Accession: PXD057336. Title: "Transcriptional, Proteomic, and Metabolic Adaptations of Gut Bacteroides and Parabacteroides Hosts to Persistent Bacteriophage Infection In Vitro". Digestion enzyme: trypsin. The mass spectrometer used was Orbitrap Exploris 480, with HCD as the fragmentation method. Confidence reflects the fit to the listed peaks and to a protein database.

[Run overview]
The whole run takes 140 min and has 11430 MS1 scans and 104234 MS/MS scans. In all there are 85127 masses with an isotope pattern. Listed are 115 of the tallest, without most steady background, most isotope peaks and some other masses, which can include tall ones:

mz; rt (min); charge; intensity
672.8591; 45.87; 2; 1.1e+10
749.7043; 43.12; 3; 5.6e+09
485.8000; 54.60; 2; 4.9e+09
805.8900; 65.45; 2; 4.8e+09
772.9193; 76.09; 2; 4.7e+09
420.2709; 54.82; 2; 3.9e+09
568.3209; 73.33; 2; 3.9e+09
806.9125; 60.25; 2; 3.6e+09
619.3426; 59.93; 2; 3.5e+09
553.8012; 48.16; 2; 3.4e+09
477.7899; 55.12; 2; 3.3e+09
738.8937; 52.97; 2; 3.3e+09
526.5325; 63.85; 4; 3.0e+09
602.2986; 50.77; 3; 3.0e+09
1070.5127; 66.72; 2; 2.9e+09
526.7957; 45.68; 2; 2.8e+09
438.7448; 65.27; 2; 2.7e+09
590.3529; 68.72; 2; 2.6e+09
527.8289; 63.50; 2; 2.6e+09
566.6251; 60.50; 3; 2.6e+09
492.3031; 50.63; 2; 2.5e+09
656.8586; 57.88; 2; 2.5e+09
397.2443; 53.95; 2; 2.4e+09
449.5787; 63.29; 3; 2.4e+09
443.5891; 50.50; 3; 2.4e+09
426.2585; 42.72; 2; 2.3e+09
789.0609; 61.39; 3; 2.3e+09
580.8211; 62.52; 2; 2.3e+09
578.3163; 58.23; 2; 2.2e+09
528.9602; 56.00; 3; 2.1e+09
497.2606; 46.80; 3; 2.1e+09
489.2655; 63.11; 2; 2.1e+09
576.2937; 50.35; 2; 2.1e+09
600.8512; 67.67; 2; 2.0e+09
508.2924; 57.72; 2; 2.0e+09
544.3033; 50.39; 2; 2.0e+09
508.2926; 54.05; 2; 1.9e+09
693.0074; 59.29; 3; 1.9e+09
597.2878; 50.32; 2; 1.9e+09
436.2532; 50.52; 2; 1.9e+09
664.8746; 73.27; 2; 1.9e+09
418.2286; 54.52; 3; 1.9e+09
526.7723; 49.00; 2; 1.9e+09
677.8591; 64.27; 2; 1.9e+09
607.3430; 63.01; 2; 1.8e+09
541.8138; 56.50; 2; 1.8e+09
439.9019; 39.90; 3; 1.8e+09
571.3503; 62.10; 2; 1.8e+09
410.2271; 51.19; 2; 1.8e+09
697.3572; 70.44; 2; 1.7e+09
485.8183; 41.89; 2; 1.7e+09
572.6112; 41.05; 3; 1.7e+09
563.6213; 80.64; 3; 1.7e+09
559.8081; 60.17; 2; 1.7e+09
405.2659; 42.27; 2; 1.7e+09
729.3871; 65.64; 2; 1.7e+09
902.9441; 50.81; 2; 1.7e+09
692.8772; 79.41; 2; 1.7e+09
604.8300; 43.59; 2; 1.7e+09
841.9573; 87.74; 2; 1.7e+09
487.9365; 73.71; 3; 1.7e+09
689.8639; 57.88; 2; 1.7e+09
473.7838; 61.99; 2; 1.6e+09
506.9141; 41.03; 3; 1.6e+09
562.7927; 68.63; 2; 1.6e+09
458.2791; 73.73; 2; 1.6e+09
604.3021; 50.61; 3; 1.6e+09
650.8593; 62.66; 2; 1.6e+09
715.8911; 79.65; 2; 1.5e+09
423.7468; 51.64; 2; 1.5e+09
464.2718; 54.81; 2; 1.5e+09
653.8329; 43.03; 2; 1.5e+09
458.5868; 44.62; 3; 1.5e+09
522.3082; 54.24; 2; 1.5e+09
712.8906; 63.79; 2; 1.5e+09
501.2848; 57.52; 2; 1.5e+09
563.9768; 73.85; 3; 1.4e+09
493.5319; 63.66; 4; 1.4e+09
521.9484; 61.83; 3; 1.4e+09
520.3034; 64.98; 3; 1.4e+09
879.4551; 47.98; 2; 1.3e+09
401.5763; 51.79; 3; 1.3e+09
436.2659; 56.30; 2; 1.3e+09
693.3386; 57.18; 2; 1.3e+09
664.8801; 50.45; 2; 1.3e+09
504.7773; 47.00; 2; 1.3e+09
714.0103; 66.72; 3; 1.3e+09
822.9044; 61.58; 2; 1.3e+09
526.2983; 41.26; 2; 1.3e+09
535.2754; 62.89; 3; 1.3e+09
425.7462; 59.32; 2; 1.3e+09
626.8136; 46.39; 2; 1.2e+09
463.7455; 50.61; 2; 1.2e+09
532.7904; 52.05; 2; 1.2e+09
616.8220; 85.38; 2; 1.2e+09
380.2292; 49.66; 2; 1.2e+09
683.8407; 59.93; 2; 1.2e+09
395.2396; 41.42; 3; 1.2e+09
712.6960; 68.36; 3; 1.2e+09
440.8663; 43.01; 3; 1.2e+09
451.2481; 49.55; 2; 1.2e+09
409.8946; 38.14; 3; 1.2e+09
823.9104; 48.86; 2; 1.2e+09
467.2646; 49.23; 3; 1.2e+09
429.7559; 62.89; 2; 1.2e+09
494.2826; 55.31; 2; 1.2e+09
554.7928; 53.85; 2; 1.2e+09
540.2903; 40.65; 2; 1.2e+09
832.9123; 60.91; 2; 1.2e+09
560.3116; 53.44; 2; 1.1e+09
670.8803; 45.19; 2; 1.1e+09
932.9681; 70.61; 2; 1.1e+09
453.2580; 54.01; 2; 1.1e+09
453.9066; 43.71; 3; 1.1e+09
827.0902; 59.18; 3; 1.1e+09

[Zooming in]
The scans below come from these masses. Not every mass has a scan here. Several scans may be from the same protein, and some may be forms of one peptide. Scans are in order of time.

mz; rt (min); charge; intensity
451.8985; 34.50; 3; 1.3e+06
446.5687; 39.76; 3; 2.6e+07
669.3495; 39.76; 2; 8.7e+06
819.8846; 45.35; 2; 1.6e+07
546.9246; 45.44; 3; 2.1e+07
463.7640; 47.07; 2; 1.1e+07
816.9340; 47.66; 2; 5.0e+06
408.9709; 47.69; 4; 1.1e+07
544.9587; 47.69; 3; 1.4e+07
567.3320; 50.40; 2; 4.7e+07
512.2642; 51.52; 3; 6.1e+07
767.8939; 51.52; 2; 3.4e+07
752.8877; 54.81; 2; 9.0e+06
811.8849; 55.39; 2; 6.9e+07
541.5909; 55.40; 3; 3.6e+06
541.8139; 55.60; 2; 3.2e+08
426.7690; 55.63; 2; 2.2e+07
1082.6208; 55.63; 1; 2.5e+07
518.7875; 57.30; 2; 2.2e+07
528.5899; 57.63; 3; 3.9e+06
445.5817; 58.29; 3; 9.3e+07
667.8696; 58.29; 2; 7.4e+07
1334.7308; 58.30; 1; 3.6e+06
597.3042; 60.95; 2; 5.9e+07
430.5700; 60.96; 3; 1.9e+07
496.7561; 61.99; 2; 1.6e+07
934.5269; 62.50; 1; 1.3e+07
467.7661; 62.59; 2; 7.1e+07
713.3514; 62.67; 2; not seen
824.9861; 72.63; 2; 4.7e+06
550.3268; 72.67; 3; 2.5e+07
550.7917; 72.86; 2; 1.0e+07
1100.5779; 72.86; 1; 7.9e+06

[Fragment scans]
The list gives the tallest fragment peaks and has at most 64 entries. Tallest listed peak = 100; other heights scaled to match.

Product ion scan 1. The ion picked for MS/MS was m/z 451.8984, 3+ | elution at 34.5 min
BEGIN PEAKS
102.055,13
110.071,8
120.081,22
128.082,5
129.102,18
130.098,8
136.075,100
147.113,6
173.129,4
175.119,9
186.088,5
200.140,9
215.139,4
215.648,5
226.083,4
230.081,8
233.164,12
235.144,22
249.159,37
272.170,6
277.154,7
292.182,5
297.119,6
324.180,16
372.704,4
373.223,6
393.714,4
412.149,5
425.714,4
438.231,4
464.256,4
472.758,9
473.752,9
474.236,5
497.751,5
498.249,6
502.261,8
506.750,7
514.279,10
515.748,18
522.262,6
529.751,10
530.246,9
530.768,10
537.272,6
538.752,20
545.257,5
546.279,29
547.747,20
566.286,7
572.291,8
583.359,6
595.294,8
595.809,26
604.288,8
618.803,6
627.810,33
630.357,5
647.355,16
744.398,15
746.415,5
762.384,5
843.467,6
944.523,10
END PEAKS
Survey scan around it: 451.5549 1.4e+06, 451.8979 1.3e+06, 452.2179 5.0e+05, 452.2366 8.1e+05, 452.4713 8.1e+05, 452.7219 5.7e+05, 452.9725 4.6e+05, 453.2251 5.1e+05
Plausible peptides:
#1 VYM(ox)TVNKETPR 99%
From: Insulinase family protein (DWZ32_15330, A0AB37MAM4, Bacteroides intestinalis)
Assignments: 136.075 (Y immonium), 627.810 (y10^2), 546.279 (y9^2), 595.809 (y10-64^2), 235.144 (a2), 744.398 (y6), 102.055 (E immonium), 514.279 (y9-64^2), 944.523 (y8), 472.758 (y8^2), 175.119 (y1), 502.261 (y4), 843.467 (y7), 537.272 (y9-18^2), 373.223 (y3), 618.803 (y10-18^2), 272.170 (y2), 630.357 (y5), 372.704 (y6^2)

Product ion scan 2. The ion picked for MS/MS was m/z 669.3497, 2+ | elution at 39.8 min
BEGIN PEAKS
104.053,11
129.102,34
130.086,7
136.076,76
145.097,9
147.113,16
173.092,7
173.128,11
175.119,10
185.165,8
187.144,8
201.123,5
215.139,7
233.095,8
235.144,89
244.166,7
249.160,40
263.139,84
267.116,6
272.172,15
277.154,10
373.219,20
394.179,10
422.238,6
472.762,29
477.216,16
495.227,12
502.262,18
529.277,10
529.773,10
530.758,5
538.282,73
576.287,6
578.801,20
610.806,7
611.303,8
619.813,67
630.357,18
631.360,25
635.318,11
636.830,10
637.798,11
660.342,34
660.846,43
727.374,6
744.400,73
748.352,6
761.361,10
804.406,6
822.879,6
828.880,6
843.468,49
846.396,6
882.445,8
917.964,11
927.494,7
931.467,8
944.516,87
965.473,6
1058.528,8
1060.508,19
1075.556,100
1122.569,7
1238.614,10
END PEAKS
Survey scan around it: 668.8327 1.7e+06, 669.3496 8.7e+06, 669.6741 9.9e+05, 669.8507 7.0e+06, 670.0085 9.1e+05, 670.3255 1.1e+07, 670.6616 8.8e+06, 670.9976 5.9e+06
Compared with scan 1, the neutral mass is about 15.99 Da lighter. Shared peaks include scan 1's y2, y3, y4, y5, y6, y7, y8 and y8^2. Shifted by that mass, divided by the ion's charge: that scan's y9^2 to 538.282, y10^2 to 619.813.
Plausible peptides:
#1 VYMTVNKETPR 99%
From: Insulinase family protein (DWZ32_15330, A0AB37MAM4, Bacteroides intestinalis)
Assignments: 1075.556 (y9), 235.144 (a2), 944.516 (y8), 263.139 (b2), 136.076 (Y immonium), 744.400 (y6), 538.282 (y9^2), 619.813 (y10^2), 843.468 (y7), 660.846 (p-18^2 isotope), 660.342 (p-18^2), 472.762 (y8^2), 373.219 (y3), 630.357 (y5), 502.262 (y4), 477.216 (b4-18), 272.172 (y2), 495.227 (b4), 104.053 (M immonium), 173.128 (internal TV-28), 175.119 (y1), 394.179 (b3), 529.773 (y9-17^2), 529.277 (y9-18^2), 1238.614 (y10), 1058.528 (y9-17), 611.303 (y10-17^2), 233.095 (internal MT), 610.806 (y10-18^2), 927.494 (y8-17), 965.473 (b8), 422.238 (y7^2), 727.374 (y6-17), 576.287 (b5-18), 201.123 (internal TV)

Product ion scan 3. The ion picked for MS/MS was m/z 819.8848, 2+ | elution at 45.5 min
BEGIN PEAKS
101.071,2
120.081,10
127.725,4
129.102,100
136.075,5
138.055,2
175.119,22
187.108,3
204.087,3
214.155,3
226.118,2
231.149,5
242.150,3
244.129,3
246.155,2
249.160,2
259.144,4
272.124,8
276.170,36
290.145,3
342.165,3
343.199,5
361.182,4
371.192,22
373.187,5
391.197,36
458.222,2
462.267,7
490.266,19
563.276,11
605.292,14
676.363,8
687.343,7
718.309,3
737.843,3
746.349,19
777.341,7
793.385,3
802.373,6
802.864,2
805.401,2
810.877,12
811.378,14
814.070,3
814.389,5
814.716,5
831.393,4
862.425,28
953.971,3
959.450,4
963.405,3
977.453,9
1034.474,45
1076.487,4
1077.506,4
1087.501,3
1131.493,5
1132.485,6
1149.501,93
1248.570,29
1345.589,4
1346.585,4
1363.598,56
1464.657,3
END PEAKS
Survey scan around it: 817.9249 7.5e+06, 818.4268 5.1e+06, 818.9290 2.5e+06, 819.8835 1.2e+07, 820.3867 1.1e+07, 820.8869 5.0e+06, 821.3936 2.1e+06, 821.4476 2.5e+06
Plausible peptides:
#1 LYQM(ox)QQLENNDAR 90%
From: Insulinase family protein (DWZ32_15330, A0AB37MAM4, Bacteroides intestinalis)
Assignments: 175.119 (y1), 811.378 (p-18^2 isotope), 810.877 (p-18^2), 136.075 (Y immonium), 259.144 (b2-18), 361.182 (y3), 831.393 (y7), 959.450 (y8), 718.309 (y6), 1087.501 (y9), 101.071 (Q immonium), 246.155 (y2), 249.160 (a2)

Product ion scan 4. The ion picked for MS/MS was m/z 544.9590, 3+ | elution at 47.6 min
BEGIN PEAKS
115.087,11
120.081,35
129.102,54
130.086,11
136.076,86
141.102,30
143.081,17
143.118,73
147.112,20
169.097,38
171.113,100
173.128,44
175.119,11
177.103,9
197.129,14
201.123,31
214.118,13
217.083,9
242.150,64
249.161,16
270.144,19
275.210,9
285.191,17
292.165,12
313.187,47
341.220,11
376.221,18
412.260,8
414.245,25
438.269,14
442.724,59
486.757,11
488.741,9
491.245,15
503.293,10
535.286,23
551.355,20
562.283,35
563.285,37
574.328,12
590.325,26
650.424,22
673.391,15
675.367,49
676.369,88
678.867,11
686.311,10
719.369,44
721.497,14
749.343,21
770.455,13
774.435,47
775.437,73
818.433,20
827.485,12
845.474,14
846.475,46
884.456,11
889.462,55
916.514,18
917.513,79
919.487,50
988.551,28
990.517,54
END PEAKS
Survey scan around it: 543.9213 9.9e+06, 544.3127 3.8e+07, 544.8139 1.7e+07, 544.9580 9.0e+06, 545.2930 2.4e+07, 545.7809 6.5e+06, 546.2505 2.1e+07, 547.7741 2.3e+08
Plausible peptides:
#1 YLKDDNYAVIYKK 90%
From: Insulinase family protein (DWZ32_15330, A0AB37MAM4, Bacteroides intestinalis)
Assignments: 136.076 (Y immonium), 129.102 (y1-18), 650.424 (y5), 749.343 (b6), 147.112 (y1), 551.355 (y4), 249.161 (a2), 438.269 (y3), 130.086 (y1-17), 678.867 (y11^2), 275.210 (y2)
Likely also present: VAAAVLADGTAK, 2+, precursor 543.81. Ions: 171.113 (b2), 242.150 (b3), 313.187 (b4), 376.221 (y4), 491.245 (y5), 562.283 (y6), 675.367 (y7), 774.435 (y8), 845.474 (y9), 916.514 (y10)

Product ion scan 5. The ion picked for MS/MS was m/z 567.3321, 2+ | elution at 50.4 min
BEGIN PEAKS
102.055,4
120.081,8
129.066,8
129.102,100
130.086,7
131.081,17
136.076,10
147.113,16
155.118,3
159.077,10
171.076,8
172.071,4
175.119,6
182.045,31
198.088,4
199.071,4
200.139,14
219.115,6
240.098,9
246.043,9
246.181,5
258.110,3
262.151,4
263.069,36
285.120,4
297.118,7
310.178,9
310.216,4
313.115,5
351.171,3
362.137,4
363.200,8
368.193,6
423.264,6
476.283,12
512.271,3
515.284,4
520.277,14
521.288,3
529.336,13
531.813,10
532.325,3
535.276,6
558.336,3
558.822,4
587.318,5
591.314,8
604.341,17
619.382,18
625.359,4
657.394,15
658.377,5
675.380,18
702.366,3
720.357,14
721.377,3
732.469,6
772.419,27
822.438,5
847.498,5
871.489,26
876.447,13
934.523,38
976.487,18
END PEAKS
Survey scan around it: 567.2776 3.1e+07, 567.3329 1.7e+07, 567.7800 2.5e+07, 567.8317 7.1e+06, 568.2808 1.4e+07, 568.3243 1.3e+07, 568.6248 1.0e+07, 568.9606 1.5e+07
Plausible peptides:
#1 AKSDIPVLYK 99%
From: Insulinase family protein (DWZ32_15330, A0AB37MAM4, Bacteroides intestinalis)
Assignments: 129.102 (y1-18), 934.523 (y8), 619.382 (y5), 147.113 (y1), 200.139 (b2), 136.076 (Y immonium), 531.813 (y9^2), 310.178 (y2), 130.086 (y1-17), 732.469 (y6), 423.264 (y3), 847.498 (y7), 515.284 (b5), 558.822 (p-17^2), 310.216 (internal IPV), 558.336 (p-18^2)
Likely also present: DM(ox)VDGAPSVVK, 2+, precursor 567.28. Ions: 246.181 (y2), 263.069 (b2), 362.137 (b3), 529.336 (y5), 657.394 (y7), 772.419 (y8), 871.489 (y9)

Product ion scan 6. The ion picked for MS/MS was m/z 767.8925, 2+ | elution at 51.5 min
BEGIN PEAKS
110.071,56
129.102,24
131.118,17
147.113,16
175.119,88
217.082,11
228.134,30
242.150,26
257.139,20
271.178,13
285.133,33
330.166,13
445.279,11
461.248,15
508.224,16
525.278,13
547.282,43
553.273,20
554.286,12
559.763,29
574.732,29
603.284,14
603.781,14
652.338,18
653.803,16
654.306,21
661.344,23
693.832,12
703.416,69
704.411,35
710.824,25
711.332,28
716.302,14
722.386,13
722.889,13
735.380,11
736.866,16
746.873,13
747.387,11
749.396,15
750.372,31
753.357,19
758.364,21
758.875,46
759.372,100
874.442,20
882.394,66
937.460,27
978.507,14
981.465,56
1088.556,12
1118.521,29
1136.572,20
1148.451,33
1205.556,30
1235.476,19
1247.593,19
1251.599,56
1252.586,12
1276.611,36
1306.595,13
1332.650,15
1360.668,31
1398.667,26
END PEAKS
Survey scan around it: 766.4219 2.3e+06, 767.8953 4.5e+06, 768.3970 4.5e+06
Plausible peptides:
#1 IQAERFENC(cam)VIR 99%
From: Insulinase family protein (DWZ32_15330, A0AB37MAM4, Bacteroides intestinalis)
Assignments: 175.119 (y1), 547.282 (y8^2), 1276.611 (y10-17), 1360.668 (b11), 937.460 (y7), 242.150 (b2), 661.344 (y5), 874.442 (b7), 1247.593 (b10), 603.781 (y9-17^2 isotope), 603.284 (y9-17^2), 271.178 (y2-17)

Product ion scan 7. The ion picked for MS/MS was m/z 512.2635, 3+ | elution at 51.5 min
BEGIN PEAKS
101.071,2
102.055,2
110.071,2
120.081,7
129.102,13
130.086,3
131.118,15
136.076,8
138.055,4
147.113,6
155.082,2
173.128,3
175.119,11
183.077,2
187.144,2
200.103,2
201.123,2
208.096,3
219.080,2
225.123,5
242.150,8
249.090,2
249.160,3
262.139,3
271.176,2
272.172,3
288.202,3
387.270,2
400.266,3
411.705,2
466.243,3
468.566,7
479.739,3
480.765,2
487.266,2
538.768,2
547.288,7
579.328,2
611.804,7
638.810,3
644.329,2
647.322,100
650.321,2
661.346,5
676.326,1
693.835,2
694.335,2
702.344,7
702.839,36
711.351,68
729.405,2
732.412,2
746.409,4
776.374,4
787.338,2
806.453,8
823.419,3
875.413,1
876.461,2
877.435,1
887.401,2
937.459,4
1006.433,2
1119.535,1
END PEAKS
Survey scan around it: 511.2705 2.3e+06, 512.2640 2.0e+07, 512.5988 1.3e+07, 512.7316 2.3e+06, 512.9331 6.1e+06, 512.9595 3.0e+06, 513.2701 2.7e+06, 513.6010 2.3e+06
Same neutral mass as scan 6, in a different charge state and at about the same time. The peaks in common include that scan's b2, y1, y5 and y7.
Plausible peptides:
#1 IQAERFENC(cam)VIR 99%
From: Insulinase family protein (DWZ32_15330, A0AB37MAM4, Bacteroides intestinalis)
Assignments: 647.322 (y10^2), 711.351 (y11^2), 702.839 (y11-17^2), 175.119 (y1), 242.150 (b2), 611.804 (y9^2), 702.344 (y11-18^2), 120.081 (F immonium), 225.123 (b2-17), 661.346 (y5), 937.459 (y7), 288.202 (y2), 638.810 (y10-17^2), 101.071 (Q immonium), 102.055 (E immonium), 538.768 (y8-17^2), 387.270 (y3), 200.103 (internal QA), 271.176 (y2-17)

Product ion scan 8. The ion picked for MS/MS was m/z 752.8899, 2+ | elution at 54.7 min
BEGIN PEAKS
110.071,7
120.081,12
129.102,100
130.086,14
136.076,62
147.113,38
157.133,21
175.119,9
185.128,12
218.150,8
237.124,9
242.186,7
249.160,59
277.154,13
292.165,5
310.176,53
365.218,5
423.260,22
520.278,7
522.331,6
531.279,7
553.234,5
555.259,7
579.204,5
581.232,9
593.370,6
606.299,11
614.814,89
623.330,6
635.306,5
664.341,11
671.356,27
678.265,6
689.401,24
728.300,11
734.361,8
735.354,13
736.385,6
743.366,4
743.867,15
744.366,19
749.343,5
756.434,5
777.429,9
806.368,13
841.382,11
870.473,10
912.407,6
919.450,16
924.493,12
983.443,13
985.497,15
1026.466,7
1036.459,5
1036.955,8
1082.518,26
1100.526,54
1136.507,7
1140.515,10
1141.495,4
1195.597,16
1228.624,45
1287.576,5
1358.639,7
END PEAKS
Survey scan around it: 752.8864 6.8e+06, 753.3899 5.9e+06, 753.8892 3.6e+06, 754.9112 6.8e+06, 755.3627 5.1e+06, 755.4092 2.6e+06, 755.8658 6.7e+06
Compared with scan 4, this peptide measures about 128.09 Da lighter. Recurring here: that scan's b6 and y1. Moved by the same mass, divided by the ion's charge: that scan's y3 to 310.176 (y2 here), y4 to 423.260 (y3 here), y5 to 522.331 (y4 here), y11^2 to 614.814 (y10^2 here).
Plausible peptides:
#1 YLKDDNYAVIYK 99%
From: Insulinase family protein (DWZ32_15330, A0AB37MAM4, Bacteroides intestinalis)
Assignments: 129.102 (y1-18), 614.814 (y10^2), 136.076 (Y immonium), 249.160 (a2), 1100.526 (y9), 310.176 (y2), 1228.624 (y10), 147.113 (y1), 671.356 (y11^2), 1082.518 (b9), 423.260 (y3), 744.366 (p-17^2), 1195.597 (b10), 985.497 (y8), 130.086 (y1-17), 983.443 (b8), 277.154 (b2), 606.299 (y10-17^2), 870.473 (y7), 520.278 (b4), 242.186 (internal LK), 593.370 (y5), 522.331 (y4), 912.407 (b7), 292.165 (y2-18), 749.343 (b6), 635.306 (b5), 756.434 (y6)

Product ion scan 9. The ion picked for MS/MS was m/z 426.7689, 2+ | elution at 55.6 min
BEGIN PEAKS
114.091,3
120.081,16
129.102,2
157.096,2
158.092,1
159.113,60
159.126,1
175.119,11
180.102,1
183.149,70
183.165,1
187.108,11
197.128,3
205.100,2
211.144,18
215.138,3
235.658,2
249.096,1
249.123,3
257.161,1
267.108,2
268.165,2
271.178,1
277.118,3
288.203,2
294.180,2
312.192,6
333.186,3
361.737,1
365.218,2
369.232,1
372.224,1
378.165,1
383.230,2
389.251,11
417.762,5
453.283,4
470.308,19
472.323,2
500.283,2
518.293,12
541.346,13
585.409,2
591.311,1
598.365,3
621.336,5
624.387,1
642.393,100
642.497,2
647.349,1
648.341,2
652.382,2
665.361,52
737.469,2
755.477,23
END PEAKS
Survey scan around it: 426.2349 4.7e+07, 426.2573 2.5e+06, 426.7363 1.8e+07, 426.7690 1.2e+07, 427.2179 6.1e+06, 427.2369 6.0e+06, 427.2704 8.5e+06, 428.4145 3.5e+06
Plausible peptides:
#1 PITAPVVR 99%
From: Insulinase family protein (DWZ32_15330, A0AB37MAM4, Bacteroides intestinalis)
Assignments: 642.393 (y6), 183.149 (a2), 755.477 (y7), 470.308 (y4), 211.144 (b2), 541.346 (y5), 175.119 (y1), 312.192 (b3), 417.762 (p-18^2), 453.283 (y4-17), 197.128 (internal PV), 215.138 (internal IT), 365.218 (b4-18), 268.165 (internal APV), 737.469 (y7-18), 294.180 (b3-18), 235.658 (y4^2), 383.230 (b4), 257.161 (y2-17), 158.092 (y1-17), 271.178 (y5^2), 624.387 (y6-18)

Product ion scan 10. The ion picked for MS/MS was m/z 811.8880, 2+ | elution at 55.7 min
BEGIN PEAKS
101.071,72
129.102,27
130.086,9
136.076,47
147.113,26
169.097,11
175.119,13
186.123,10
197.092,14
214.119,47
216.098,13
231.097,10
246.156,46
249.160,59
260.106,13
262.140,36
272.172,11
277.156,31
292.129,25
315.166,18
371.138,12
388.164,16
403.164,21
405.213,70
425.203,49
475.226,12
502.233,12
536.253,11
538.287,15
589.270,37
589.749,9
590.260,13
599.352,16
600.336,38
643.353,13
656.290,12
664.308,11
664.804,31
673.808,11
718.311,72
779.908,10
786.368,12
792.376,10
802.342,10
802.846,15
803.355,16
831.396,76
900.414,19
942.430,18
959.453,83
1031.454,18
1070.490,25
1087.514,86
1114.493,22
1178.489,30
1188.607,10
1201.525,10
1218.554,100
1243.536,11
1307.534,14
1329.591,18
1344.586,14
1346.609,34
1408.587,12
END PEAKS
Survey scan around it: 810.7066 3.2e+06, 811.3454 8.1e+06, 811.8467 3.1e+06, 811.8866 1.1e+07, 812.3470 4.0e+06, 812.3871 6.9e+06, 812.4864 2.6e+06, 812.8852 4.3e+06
Against scan 3, this peptide measures about 15.99 Da lighter. The peaks in common include scan 3's y1, y2, y6, y7, y8 and y9.
Plausible peptides:
#1 LYQMQQLENNDAR 90%
From: Insulinase family protein (DWZ32_15330, A0AB37MAM4, Bacteroides intestinalis)
Assignments: 1218.554 (y10), 1087.514 (y9), 959.453 (y8), 831.396 (y7), 718.311 (y6), 101.071 (Q immonium), 405.213 (b3), 249.160 (a2), 136.076 (Y immonium), 246.156 (y2), 589.270 (y5), 1346.609 (y11), 664.804 (y11-18^2), 277.156 (b2), 1070.490 (y9-17), 292.129 (internal YQ), 942.430 (y8-17), 1329.591 (y11-17), 388.164 (internal QMQ), 175.119 (y1), 260.106 (internal QM), 475.226 (y4), 536.253 (b4), 664.308 (b5), 673.808 (y11^2), 1201.525 (y10-17), 792.376 (b6)
Likely also present: VNTEM(ox)MNTM(ox)IYDK, 2+, precursor 811.35. Ions: 147.113 (y1), 214.119 (b2), 262.140 (y2), 315.166 (b3), 425.203 (y3), 538.287 (y4), 786.368 (y6), 900.414 (y7), 1031.454 (y8), 1178.489 (y9), 1307.534 (y10), 1408.587 (y11)

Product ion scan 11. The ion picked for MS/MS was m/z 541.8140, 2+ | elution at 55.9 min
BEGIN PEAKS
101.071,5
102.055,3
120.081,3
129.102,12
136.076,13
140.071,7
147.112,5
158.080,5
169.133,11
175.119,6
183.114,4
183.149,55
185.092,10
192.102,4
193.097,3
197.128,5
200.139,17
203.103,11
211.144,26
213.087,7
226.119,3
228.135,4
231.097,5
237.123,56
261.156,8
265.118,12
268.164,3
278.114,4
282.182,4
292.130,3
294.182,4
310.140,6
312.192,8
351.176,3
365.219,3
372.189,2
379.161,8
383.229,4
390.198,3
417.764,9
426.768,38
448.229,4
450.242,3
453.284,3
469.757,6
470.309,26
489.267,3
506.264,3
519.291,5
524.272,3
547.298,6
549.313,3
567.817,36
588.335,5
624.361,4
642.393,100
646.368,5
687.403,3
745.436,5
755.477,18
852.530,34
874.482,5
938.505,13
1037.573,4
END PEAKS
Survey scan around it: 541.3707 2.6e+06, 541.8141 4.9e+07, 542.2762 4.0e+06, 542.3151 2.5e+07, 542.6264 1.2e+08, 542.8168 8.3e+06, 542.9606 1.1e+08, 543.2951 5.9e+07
Against scan 9, this peptide measures about 230.09 Da heavier. Shared peaks include scan 9's y1, y4, y6 and y7.
Plausible peptides:
#1 ETPITAPVVR 99%
From: Insulinase family protein (DWZ32_15330, A0AB37MAM4, Bacteroides intestinalis)
Assignments: 642.393 (y6), 426.768 (y8^2), 852.530 (y8), 470.309 (y4), 755.477 (y7), 203.103 (a2), 417.764 (y8-18^2), 312.192 (internal TPI), 213.087 (b2-18), 175.119 (y1), 310.140 (b3-18), 231.097 (b2), 294.182 (internal TPI-18), 383.229 (internal PITA), 524.272 (b5-18), 102.055 (a1), 453.284 (y4-17), 268.164 (internal APV)
Likely also present: TYNLPVGGHVVVENK, 3+, precursor 542.63. Ions: 147.112 (y1), 261.156 (y2), 265.118 (b2), 379.161 (b3), 390.198 (y3), 489.267 (y4), 588.335 (y5), 687.403 (y6), 938.505 (y9), 1037.573 (y10)

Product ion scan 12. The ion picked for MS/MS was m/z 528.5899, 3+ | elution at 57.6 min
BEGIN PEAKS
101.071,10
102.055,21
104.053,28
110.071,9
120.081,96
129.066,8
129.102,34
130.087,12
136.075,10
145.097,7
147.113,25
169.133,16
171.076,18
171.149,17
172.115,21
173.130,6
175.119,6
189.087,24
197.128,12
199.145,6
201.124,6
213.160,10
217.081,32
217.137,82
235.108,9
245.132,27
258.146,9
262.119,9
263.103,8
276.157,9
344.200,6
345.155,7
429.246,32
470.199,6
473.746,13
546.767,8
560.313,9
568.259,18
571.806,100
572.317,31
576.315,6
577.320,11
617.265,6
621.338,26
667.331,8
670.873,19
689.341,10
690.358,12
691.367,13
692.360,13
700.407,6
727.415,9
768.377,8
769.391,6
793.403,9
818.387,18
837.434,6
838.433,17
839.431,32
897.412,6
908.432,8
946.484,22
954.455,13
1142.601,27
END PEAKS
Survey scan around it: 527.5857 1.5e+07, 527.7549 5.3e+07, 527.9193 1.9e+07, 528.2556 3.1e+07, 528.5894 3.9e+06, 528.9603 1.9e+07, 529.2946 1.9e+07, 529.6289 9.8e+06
Plausible peptides:
#1 GFHTELETVYEEK with an M+2 precursor 95%
From: Insulinase family protein (DWZ32_15330, A0AB37MAM4, Bacteroides intestinalis)
Assignments: 120.081 (F immonium), 129.102 (y1-18), 147.113 (y1), 102.055 (E immonium), 568.259 (y4), 130.087 (y1-17), 136.075 (Y immonium), 689.341 (y11^2), 258.146 (y2-18), 276.157 (y2), 110.071 (H immonium), 768.377 (y6), 667.331 (y5), 897.412 (y7)

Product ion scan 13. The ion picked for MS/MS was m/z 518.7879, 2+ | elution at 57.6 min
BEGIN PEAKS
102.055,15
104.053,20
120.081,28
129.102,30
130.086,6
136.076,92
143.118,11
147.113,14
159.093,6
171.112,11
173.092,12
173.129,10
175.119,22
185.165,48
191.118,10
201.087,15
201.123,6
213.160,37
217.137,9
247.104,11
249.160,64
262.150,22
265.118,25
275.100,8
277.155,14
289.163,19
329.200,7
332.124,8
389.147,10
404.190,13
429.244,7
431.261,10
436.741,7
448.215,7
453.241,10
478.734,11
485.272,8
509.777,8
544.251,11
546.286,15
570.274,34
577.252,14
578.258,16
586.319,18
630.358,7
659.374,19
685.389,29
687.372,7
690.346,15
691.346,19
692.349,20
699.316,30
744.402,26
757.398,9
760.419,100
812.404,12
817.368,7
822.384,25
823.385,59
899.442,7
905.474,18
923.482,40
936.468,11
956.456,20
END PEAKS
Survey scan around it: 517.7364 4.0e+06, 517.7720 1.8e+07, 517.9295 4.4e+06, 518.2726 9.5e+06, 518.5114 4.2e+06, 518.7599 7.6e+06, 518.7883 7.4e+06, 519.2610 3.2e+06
Plausible peptides:
#1 IYTLDNGLK 99%
From: Insulinase family protein (DWZ32_15330, A0AB37MAM4, Bacteroides intestinalis)
Assignments: 760.419 (y7), 136.076 (Y immonium), 249.160 (a2), 923.482 (y8), 129.102 (y1-18), 659.374 (y6), 905.474 (y8-18), 546.286 (y5), 277.155 (b2), 147.113 (y1), 453.241 (y8-18^2), 431.261 (y4), 509.777 (p-18^2), 130.086 (y1-17)
Likely also present: VTKADAVVAEMGSLEGSNHR, 4+, precursor 518.51. Ions: 175.119 (y1), 201.123 (b2), 570.274 (y5), 586.319 (b6), 685.389 (b7), 699.316 (y6), 812.404 (y7), 956.456 (y9)

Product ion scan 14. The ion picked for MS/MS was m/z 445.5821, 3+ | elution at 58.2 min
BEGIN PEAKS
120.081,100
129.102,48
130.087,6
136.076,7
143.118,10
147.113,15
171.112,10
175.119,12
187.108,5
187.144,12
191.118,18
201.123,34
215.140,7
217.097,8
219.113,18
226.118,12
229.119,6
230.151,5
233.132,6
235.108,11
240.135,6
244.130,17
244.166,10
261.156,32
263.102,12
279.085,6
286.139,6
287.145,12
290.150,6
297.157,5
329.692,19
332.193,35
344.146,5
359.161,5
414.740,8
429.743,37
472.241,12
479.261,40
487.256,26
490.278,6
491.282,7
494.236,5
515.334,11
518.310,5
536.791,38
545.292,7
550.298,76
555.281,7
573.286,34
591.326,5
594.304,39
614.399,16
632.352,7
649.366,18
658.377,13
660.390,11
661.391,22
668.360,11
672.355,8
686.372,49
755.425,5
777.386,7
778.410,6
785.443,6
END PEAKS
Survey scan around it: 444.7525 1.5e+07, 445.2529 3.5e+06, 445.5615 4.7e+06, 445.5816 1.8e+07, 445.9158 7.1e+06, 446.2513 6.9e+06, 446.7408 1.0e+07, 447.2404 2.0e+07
Plausible peptides:
#1 LTKDDIVAFANK 99%
From: Insulinase family protein (DWZ32_15330, A0AB37MAM4, Bacteroides intestinalis)
Assignments: 120.081 (F immonium), 550.298 (y5), 686.372 (b6), 129.102 (y1-18), 479.261 (y4), 332.193 (y3), 201.123 (internal DI-28), 573.286 (b5), 261.156 (y2), 219.113 (internal AF), 649.366 (y6), 191.118 (internal AF-28), 244.130 (y2-17), 147.113 (y1), 658.377 (a6), 187.144 (a2), 287.145 (b5^2), 472.241 (internal KDDI), 668.360 (b6-18), 171.112 (internal VA), 143.118 (internal VA-28), 545.292 (a5), 555.281 (b5-18), 215.140 (b2), 290.150 (internal AFA), 229.119 (internal DI), 785.443 (b7), 240.135 (y4^2), 130.087 (y1-17), 230.151 (internal TK), 344.146 (internal DDI)

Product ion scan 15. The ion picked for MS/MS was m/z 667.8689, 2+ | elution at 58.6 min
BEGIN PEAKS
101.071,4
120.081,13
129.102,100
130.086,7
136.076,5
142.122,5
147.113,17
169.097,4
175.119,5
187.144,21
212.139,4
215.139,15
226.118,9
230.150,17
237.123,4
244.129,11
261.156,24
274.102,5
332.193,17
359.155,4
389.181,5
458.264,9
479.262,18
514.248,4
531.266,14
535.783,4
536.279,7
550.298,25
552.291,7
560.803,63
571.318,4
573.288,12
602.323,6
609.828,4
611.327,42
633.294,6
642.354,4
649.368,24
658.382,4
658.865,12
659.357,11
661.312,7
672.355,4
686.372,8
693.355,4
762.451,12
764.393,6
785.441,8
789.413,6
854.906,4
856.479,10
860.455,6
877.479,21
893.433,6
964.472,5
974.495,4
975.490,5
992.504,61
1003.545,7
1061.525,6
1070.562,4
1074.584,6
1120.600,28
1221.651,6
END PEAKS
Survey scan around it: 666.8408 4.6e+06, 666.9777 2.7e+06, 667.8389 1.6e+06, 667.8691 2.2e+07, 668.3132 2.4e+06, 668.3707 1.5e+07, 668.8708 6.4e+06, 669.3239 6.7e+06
The same neutral mass as scan 14, in a different charge state and at about the same time. The peaks in common include that scan's b6, b7, y1, y2, y3, y4, y5 and y6.
Plausible peptides:
#1 LTKDDIVAFANK 99%
From: Insulinase family protein (DWZ32_15330, A0AB37MAM4, Bacteroides intestinalis)
Assignments: 129.102 (y1-18), 560.803 (y10^2), 992.504 (y9), 611.327 (y11^2), 1120.600 (y10), 550.298 (y5), 649.368 (y6), 261.156 (y2), 877.479 (y8), 187.144 (a2), 479.262 (y4), 230.150 (internal TK), 332.193 (y3), 147.113 (y1), 215.139 (b2), 120.081 (F immonium), 762.451 (y7), 573.288 (b5), 658.865 (p-18^2), 659.357 (p-17^2), 244.129 (y2-17), 856.479 (b8), 458.264 (b4), 785.441 (b7), 686.372 (b6), 552.291 (y10-17^2), 130.086 (y1-17), 1003.545 (b9), 860.455 (y8-17), 1074.584 (b10), 1221.651 (y11), 602.323 (y11-18^2), 658.382 (a6), 212.139 (internal TK-18), 974.495 (y9-18), 359.155 (internal KDD)

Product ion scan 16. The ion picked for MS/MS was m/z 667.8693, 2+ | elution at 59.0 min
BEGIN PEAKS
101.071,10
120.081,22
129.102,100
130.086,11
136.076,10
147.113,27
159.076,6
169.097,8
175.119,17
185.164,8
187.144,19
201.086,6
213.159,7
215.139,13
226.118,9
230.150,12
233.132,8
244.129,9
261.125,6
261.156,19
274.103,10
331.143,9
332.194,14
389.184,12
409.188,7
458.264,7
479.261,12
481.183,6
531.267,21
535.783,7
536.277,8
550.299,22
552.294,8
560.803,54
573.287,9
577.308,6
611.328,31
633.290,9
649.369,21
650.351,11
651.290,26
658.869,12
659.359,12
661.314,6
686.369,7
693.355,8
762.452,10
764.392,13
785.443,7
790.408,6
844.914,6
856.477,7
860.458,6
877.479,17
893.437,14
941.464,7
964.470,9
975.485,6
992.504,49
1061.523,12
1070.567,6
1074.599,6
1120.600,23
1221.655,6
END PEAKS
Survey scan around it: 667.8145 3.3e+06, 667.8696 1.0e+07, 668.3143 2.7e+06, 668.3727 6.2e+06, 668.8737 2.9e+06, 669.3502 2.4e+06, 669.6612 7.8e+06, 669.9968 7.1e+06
The same neutral mass as scan 14, in a different charge state. The peaks in common include scan 14's b6, b7, y1, y2, y3, y4, y5 and y6.
Plausible peptides:
#1 LTKDDIVAFANK 99%
From: Insulinase family protein (DWZ32_15330, A0AB37MAM4, Bacteroides intestinalis)
Assignments: 129.102 (y1-18), 560.803 (y10^2), 992.504 (y9), 611.328 (y11^2), 147.113 (y1), 1120.600 (y10), 120.081 (F immonium), 550.299 (y5), 649.369 (y6), 261.156 (y2), 187.144 (a2), 877.479 (y8), 332.194 (y3), 215.139 (b2), 479.261 (y4), 658.869 (p-18^2), 230.150 (internal TK), 659.359 (p-17^2), 130.086 (y1-17), 762.452 (y7), 244.129 (y2-17), 573.287 (b5), 552.294 (y10-17^2), 185.164 (internal IV-28), 213.159 (internal IV), 856.477 (b8), 686.369 (b6), 458.264 (b4), 785.443 (b7), 1221.655 (y11), 860.458 (y8-17), 975.485 (y9-17)

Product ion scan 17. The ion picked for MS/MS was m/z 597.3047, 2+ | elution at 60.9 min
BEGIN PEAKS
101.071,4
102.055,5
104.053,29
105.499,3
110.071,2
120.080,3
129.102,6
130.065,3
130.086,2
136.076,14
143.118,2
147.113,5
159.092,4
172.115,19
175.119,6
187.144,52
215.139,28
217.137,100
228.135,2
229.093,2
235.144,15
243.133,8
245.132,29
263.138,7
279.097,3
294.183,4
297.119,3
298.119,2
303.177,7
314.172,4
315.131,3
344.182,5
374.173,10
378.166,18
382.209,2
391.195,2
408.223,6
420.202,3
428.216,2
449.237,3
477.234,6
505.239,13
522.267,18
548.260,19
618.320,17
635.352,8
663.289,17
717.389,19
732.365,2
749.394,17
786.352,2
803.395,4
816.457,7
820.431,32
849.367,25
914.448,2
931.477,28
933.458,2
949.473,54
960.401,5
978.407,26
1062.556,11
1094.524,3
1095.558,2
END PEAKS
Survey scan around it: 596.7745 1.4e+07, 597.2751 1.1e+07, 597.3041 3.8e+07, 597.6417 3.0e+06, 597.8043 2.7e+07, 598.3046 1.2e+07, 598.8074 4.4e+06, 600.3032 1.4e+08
Plausible peptides:
#1 MLEANINNFK 99%
From: Insulinase family protein (DWZ32_15330, A0AB37MAM4, Bacteroides intestinalis)
Assignments: 217.137 (a2), 949.473 (y8), 820.431 (y7), 245.132 (b2), 104.053 (M immonium), 522.267 (y4), 618.320 (y5-17), 749.394 (y6), 505.239 (y4-17), 1062.556 (y9), 374.173 (b3), 635.352 (y5), 243.133 (internal LE), 408.223 (y3), 129.102 (y1-18), 102.055 (E immonium), 147.113 (y1), 314.172 (internal LEA), 294.183 (y2), 297.119 (internal EAN-18), 315.131 (internal EAN), 120.080 (F immonium), 391.195 (y3-17), 228.135 (internal NI), 229.093 (internal NN), 732.365 (y6-17), 428.216 (internal LEAN), 130.086 (y1-17)
Likely also present: TLEWDGANMR, 2+, precursor 596.77. Ions: 175.119 (y1), 215.139 (b2), 344.182 (b3), 420.202 (y3), 548.260 (y5), 663.289 (y6), 849.367 (y7), 978.407 (y8)

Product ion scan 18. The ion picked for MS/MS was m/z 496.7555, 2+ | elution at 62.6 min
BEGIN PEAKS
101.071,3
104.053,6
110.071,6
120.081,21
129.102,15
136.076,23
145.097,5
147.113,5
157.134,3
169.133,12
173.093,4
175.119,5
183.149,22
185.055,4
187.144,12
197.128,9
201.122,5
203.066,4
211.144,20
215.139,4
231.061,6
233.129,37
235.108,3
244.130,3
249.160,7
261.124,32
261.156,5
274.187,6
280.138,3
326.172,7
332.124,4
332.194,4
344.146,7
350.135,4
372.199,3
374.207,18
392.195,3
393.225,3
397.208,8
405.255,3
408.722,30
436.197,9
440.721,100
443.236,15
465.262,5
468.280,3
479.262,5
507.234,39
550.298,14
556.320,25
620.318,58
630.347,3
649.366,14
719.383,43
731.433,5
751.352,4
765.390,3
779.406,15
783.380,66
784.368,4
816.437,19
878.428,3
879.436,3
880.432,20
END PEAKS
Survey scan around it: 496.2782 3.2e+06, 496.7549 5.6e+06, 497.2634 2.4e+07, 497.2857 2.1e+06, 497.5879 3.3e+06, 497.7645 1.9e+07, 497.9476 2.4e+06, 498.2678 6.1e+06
Compared with scan 15, the neutral mass is about 342.23 Da lighter. The peaks in common include scan 15's y1, y2, y3, y4, y5 and y6. Moved by the same mass: scan 15's b5 to 231.061 (b2 here), b6 to 344.146 (b3 here).
Plausible peptides:
#1 DDIVAFANK 90%
From: Insulinase family protein (DWZ32_15330, A0AB37MAM4, Bacteroides intestinalis)
Assignments: 120.081 (F immonium), 129.102 (y1-18), 649.366 (y6), 550.298 (y5), 344.146 (b3), 231.061 (b2), 479.262 (y4), 147.113 (y1), 261.156 (y2), 332.194 (y3), 203.066 (a2), 244.130 (y2-17)
Likely also present: LPYLANM(ox)R, 2+, precursor 497.26. Ions: 175.119 (y1), 211.144 (b2), 374.207 (b3), 436.197 (y3), 507.234 (y4), 620.318 (y5), 783.380 (y6), 880.432 (y7)

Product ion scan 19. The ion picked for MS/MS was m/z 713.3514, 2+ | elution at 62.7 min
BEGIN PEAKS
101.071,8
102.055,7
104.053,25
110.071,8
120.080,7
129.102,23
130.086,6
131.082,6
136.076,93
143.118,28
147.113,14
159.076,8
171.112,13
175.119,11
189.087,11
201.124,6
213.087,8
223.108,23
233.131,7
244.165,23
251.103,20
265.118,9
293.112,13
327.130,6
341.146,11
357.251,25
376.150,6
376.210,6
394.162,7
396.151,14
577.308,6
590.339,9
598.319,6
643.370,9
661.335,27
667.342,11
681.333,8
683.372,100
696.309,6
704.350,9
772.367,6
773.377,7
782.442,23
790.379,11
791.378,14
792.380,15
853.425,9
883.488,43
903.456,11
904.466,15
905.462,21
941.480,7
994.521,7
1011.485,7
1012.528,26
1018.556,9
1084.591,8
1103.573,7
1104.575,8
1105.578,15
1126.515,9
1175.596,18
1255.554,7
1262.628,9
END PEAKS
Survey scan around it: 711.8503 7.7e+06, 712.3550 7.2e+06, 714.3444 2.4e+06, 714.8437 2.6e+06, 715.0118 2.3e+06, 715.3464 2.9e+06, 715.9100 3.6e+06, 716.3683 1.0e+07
Plausible peptides:
#1 YSYETVPNDPLK 99%
From: Insulinase family protein (DWZ32_15330, A0AB37MAM4, Bacteroides intestinalis)
Assignments: 683.372 (y6), 136.076 (Y immonium), 883.488 (y8), 1012.528 (y9), 357.251 (y3), 129.102 (y1-18), 223.108 (a2), 782.442 (y7), 251.103 (b2), 1175.596 (y10), 147.113 (y1), 396.151 (b3-18), 293.112 (internal YE), 1262.628 (y11), 704.350 (p-18^2), 265.118 (internal YE-28), 213.087 (internal DP), 994.521 (y9-18), 102.055 (E immonium), 394.162 (internal YET), 327.130 (internal PND), 201.124 (internal TV), 130.086 (y1-17), 376.150 (internal YET-18)
Likely also present: GIEDGTWYQGTAK, 2+, precursor 713.34. Ions: 171.112 (b2), 667.342 (y6), 853.425 (y7), 1011.485 (y9), 1126.515 (y10), 1255.554 (y11)

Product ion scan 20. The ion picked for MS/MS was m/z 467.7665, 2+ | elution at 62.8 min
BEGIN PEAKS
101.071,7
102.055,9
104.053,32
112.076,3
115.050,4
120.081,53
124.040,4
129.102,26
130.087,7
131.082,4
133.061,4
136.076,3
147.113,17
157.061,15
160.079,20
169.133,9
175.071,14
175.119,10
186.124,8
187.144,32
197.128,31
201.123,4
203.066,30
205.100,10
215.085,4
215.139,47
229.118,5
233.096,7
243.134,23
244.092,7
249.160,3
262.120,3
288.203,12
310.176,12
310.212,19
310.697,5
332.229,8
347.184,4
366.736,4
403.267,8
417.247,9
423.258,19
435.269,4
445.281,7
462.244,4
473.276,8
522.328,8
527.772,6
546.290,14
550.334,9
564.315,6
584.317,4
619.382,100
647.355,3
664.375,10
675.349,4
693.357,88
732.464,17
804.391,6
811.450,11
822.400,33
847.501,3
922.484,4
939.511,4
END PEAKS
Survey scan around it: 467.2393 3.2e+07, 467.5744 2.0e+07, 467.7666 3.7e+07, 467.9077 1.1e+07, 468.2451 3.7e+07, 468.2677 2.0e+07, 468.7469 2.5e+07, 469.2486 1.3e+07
Relative to scan 5, the neutral mass is about 199.13 Da lighter. Shared peaks include scan 5's y1, y2, y3, y5 and y6.
Plausible peptides:
#1 SDIPVLYK 99%
From: Insulinase family protein (DWZ32_15330, A0AB37MAM4, Bacteroides intestinalis)
Assignments: 619.382 (y5), 203.066 (b2), 129.102 (y1-18), 310.212 (internal IPV), 423.258 (y3), 147.113 (y1), 732.464 (y6), 175.071 (a2), 310.176 (y2), 522.328 (y4), 473.276 (internal PVLY), 130.087 (y1-17), 366.736 (y6^2), 136.076 (Y immonium)
Likely also present: MTIDQFNFAGKK, 3+, precursor 467.24. Ions: 233.096 (b2), 332.229 (y3), 403.267 (y4), 550.334 (y5), 664.375 (y6), 811.450 (y7), 939.511 (y8)

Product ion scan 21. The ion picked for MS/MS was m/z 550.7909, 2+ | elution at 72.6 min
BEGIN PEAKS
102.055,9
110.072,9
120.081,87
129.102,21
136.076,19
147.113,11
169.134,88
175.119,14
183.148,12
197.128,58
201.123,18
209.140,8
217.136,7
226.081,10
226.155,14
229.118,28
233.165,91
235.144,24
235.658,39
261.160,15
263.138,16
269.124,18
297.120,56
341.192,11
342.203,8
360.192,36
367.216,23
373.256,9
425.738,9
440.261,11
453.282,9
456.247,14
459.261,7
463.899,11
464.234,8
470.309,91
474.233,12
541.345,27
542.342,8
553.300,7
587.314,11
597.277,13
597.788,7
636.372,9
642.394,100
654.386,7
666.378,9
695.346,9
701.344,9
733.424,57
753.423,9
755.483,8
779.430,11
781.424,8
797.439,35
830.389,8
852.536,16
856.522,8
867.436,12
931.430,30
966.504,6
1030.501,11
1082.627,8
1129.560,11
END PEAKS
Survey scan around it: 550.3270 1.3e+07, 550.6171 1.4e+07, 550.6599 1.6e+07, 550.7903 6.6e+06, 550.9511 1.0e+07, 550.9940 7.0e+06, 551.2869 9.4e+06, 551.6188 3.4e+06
Plausible peptides:
#1 ETPMTAPVVR 90%
From: a variant or close relative of Insulinase family protein (DWZ32_15330, A0AB37MAM4, Bacteroides intestinalis)
Assignments: 642.394 (y6), 470.309 (y4), 541.345 (y5), 175.119 (y1), 102.055 (a1), 453.282 (y4-17), 373.256 (y3)
Likely also present: FIPVYVTENM(ox)VGHK, 3+, precursor 550.62. Ions: 147.113 (y1), 261.160 (b2), 341.192 (y3), 440.261 (y4), 701.344 (y6), 931.430 (y8), 1030.501 (y9)

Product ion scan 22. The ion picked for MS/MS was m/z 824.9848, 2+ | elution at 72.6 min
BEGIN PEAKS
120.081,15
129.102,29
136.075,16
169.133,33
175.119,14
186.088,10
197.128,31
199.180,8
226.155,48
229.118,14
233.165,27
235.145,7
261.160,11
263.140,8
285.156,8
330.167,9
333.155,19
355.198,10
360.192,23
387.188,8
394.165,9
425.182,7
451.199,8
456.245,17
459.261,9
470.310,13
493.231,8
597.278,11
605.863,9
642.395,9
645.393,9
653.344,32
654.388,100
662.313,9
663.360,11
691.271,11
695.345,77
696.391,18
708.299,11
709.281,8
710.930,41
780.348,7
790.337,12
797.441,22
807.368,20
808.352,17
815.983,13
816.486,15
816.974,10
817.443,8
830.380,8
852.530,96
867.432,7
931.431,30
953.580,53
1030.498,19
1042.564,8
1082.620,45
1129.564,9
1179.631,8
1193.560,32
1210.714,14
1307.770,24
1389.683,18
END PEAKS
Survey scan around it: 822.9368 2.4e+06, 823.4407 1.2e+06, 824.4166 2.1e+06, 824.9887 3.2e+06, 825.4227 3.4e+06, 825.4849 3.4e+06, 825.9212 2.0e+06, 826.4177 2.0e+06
Against scan 11, the neutral mass is about 566.34 Da heavier. Recurring here: that scan's y1, y4, y6 and y8. Shifted by that mass: that scan's b2 to 797.441 (b7 here).
Plausible peptides:
#1 LDLPKETPITAPVVR 99%
From: Insulinase family protein (DWZ32_15330, A0AB37MAM4, Bacteroides intestinalis)
Assignments: 654.388 (y12^2), 852.530 (y8), 953.580 (y9), 226.155 (internal PK), 1082.620 (y10), 710.930 (y13^2), 169.133 (internal PV-28), 197.128 (internal PV), 1307.770 (y12), 797.441 (b7), 696.391 (b6), 456.245 (internal PKET), 816.486 (p-18^2 isotope), 175.119 (y1), 229.118 (b2), 1210.714 (y11), 815.983 (p-18^2), 470.310 (y4), 355.198 (internal PKE), 605.863 (y11^2), 642.395 (y6)
Likely also present: FIPVYVTENM(ox)VGHK, 2+, precursor 825.42. Ions: 261.160 (b2), 830.380 (y7), 931.431 (y8), 1030.498 (y9), 1193.560 (y10), 1389.683 (y12)

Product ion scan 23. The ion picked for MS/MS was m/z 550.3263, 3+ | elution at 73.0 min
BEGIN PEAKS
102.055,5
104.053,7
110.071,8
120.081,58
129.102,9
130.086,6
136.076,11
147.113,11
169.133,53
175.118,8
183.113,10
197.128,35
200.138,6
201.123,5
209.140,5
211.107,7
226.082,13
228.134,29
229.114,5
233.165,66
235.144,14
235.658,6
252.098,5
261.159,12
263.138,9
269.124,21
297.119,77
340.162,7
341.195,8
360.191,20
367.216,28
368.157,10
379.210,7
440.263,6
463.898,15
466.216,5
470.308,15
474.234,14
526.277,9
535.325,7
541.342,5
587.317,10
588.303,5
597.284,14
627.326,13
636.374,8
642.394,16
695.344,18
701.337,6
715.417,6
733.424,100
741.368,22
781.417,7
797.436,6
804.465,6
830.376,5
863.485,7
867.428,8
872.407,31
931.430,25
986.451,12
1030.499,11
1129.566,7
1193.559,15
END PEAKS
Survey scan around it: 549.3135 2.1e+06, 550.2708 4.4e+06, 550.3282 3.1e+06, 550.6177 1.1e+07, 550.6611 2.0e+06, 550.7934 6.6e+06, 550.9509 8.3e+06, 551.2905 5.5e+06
The same neutral mass as scan 22, at another charge and at about the same time. Shared peaks include scan 22's b2, b7, y1, y4 and y6.
Plausible peptides:
#1 LDLPKETPITAPVVR 90%
From: Insulinase family protein (DWZ32_15330, A0AB37MAM4, Bacteroides intestinalis)
Assignments: 642.394 (y6), 470.308 (y4), 175.118 (y1), 211.107 (b2-18), 235.658 (y4^2), 797.436 (b7), 102.055 (E immonium), 201.123 (a2), 541.342 (y5), 229.114 (b2)
Likely also present: FIPVYVTENM(ox)VGHK, 3+, precursor 550.62. Ions: 147.113 (y1), 261.159 (b2), 341.195 (y3), 440.263 (y4), 701.337 (y6), 830.376 (y7), 931.430 (y8), 1030.499 (y9), 1193.559 (y10)

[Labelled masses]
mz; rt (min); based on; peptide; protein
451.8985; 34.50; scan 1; VYM(ox)TVNKETPR; Insulinase family protein (A0AB37MAM4)
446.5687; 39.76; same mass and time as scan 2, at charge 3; VYMTVNKETPR; Insulinase family protein (A0AB37MAM4)
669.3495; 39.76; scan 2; VYMTVNKETPR; Insulinase family protein (A0AB37MAM4)
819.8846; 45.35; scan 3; LYQM(ox)QQLENNDAR; Insulinase family protein (A0AB37MAM4)
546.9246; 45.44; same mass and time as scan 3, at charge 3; LYQM(ox)QQLENNDAR; Insulinase family protein (A0AB37MAM4)
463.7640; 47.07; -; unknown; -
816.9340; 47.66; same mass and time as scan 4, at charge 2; YLKDDNYAVIYKK; Insulinase family protein (A0AB37MAM4)
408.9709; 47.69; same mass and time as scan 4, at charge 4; YLKDDNYAVIYKK; Insulinase family protein (A0AB37MAM4)
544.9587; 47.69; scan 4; YLKDDNYAVIYKK; Insulinase family protein (A0AB37MAM4)
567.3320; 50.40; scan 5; AKSDIPVLYK; Insulinase family protein (A0AB37MAM4)
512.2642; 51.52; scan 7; IQAERFENC(cam)VIR; Insulinase family protein (A0AB37MAM4)
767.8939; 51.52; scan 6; IQAERFENC(cam)VIR; Insulinase family protein (A0AB37MAM4)
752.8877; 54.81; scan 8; YLKDDNYAVIYK; Insulinase family protein (A0AB37MAM4)
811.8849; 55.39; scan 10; LYQMQQLENNDAR; Insulinase family protein (A0AB37MAM4)
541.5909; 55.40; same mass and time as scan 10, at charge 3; LYQMQQLENNDAR; Insulinase family protein (A0AB37MAM4)
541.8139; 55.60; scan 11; ETPITAPVVR; Insulinase family protein (A0AB37MAM4)
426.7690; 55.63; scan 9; PITAPVVR; Insulinase family protein (A0AB37MAM4)
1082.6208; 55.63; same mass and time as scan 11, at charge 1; ETPITAPVVR; Insulinase family protein (A0AB37MAM4)
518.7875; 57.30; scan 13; IYTLDNGLK; Insulinase family protein (A0AB37MAM4)
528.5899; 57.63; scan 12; GFHTELETVYEEK with an M+2 precursor; Insulinase family protein (A0AB37MAM4)
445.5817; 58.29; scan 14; LTKDDIVAFANK; Insulinase family protein (A0AB37MAM4)
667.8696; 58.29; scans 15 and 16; LTKDDIVAFANK; Insulinase family protein (A0AB37MAM4)
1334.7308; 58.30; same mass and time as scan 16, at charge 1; LTKDDIVAFANK; Insulinase family protein (A0AB37MAM4)
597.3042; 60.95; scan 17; MLEANINNFK; Insulinase family protein (A0AB37MAM4)
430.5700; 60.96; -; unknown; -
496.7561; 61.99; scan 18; DDIVAFANK; Insulinase family protein (A0AB37MAM4)
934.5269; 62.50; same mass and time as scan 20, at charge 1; SDIPVLYK; Insulinase family protein (A0AB37MAM4)
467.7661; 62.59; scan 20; SDIPVLYK; Insulinase family protein (A0AB37MAM4)
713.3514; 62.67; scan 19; YSYETVPNDPLK; Insulinase family protein (A0AB37MAM4)
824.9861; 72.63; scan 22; LDLPKETPITAPVVR; Insulinase family protein (A0AB37MAM4)
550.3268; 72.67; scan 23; LDLPKETPITAPVVR; Insulinase family protein (A0AB37MAM4)
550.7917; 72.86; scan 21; ETPMTAPVVR; a variant or close relative of Insulinase family protein (A0AB37MAM4)
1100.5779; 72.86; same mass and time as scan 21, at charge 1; ETPMTAPVVR; a variant or close relative of Insulinase family protein (A0AB37MAM4)

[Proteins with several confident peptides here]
- Scans 1, 2, 3, 4, 5, 6, 7, 8, 9, 10, 11, 12, 13, 14, 15, 16, 17, 18, 19, 20, 21, 22 and 23: 17 peptides of Insulinase family protein (DWZ32_15330, A0AB37MAM4, Bacteroides intestinalis) or of its close relatives.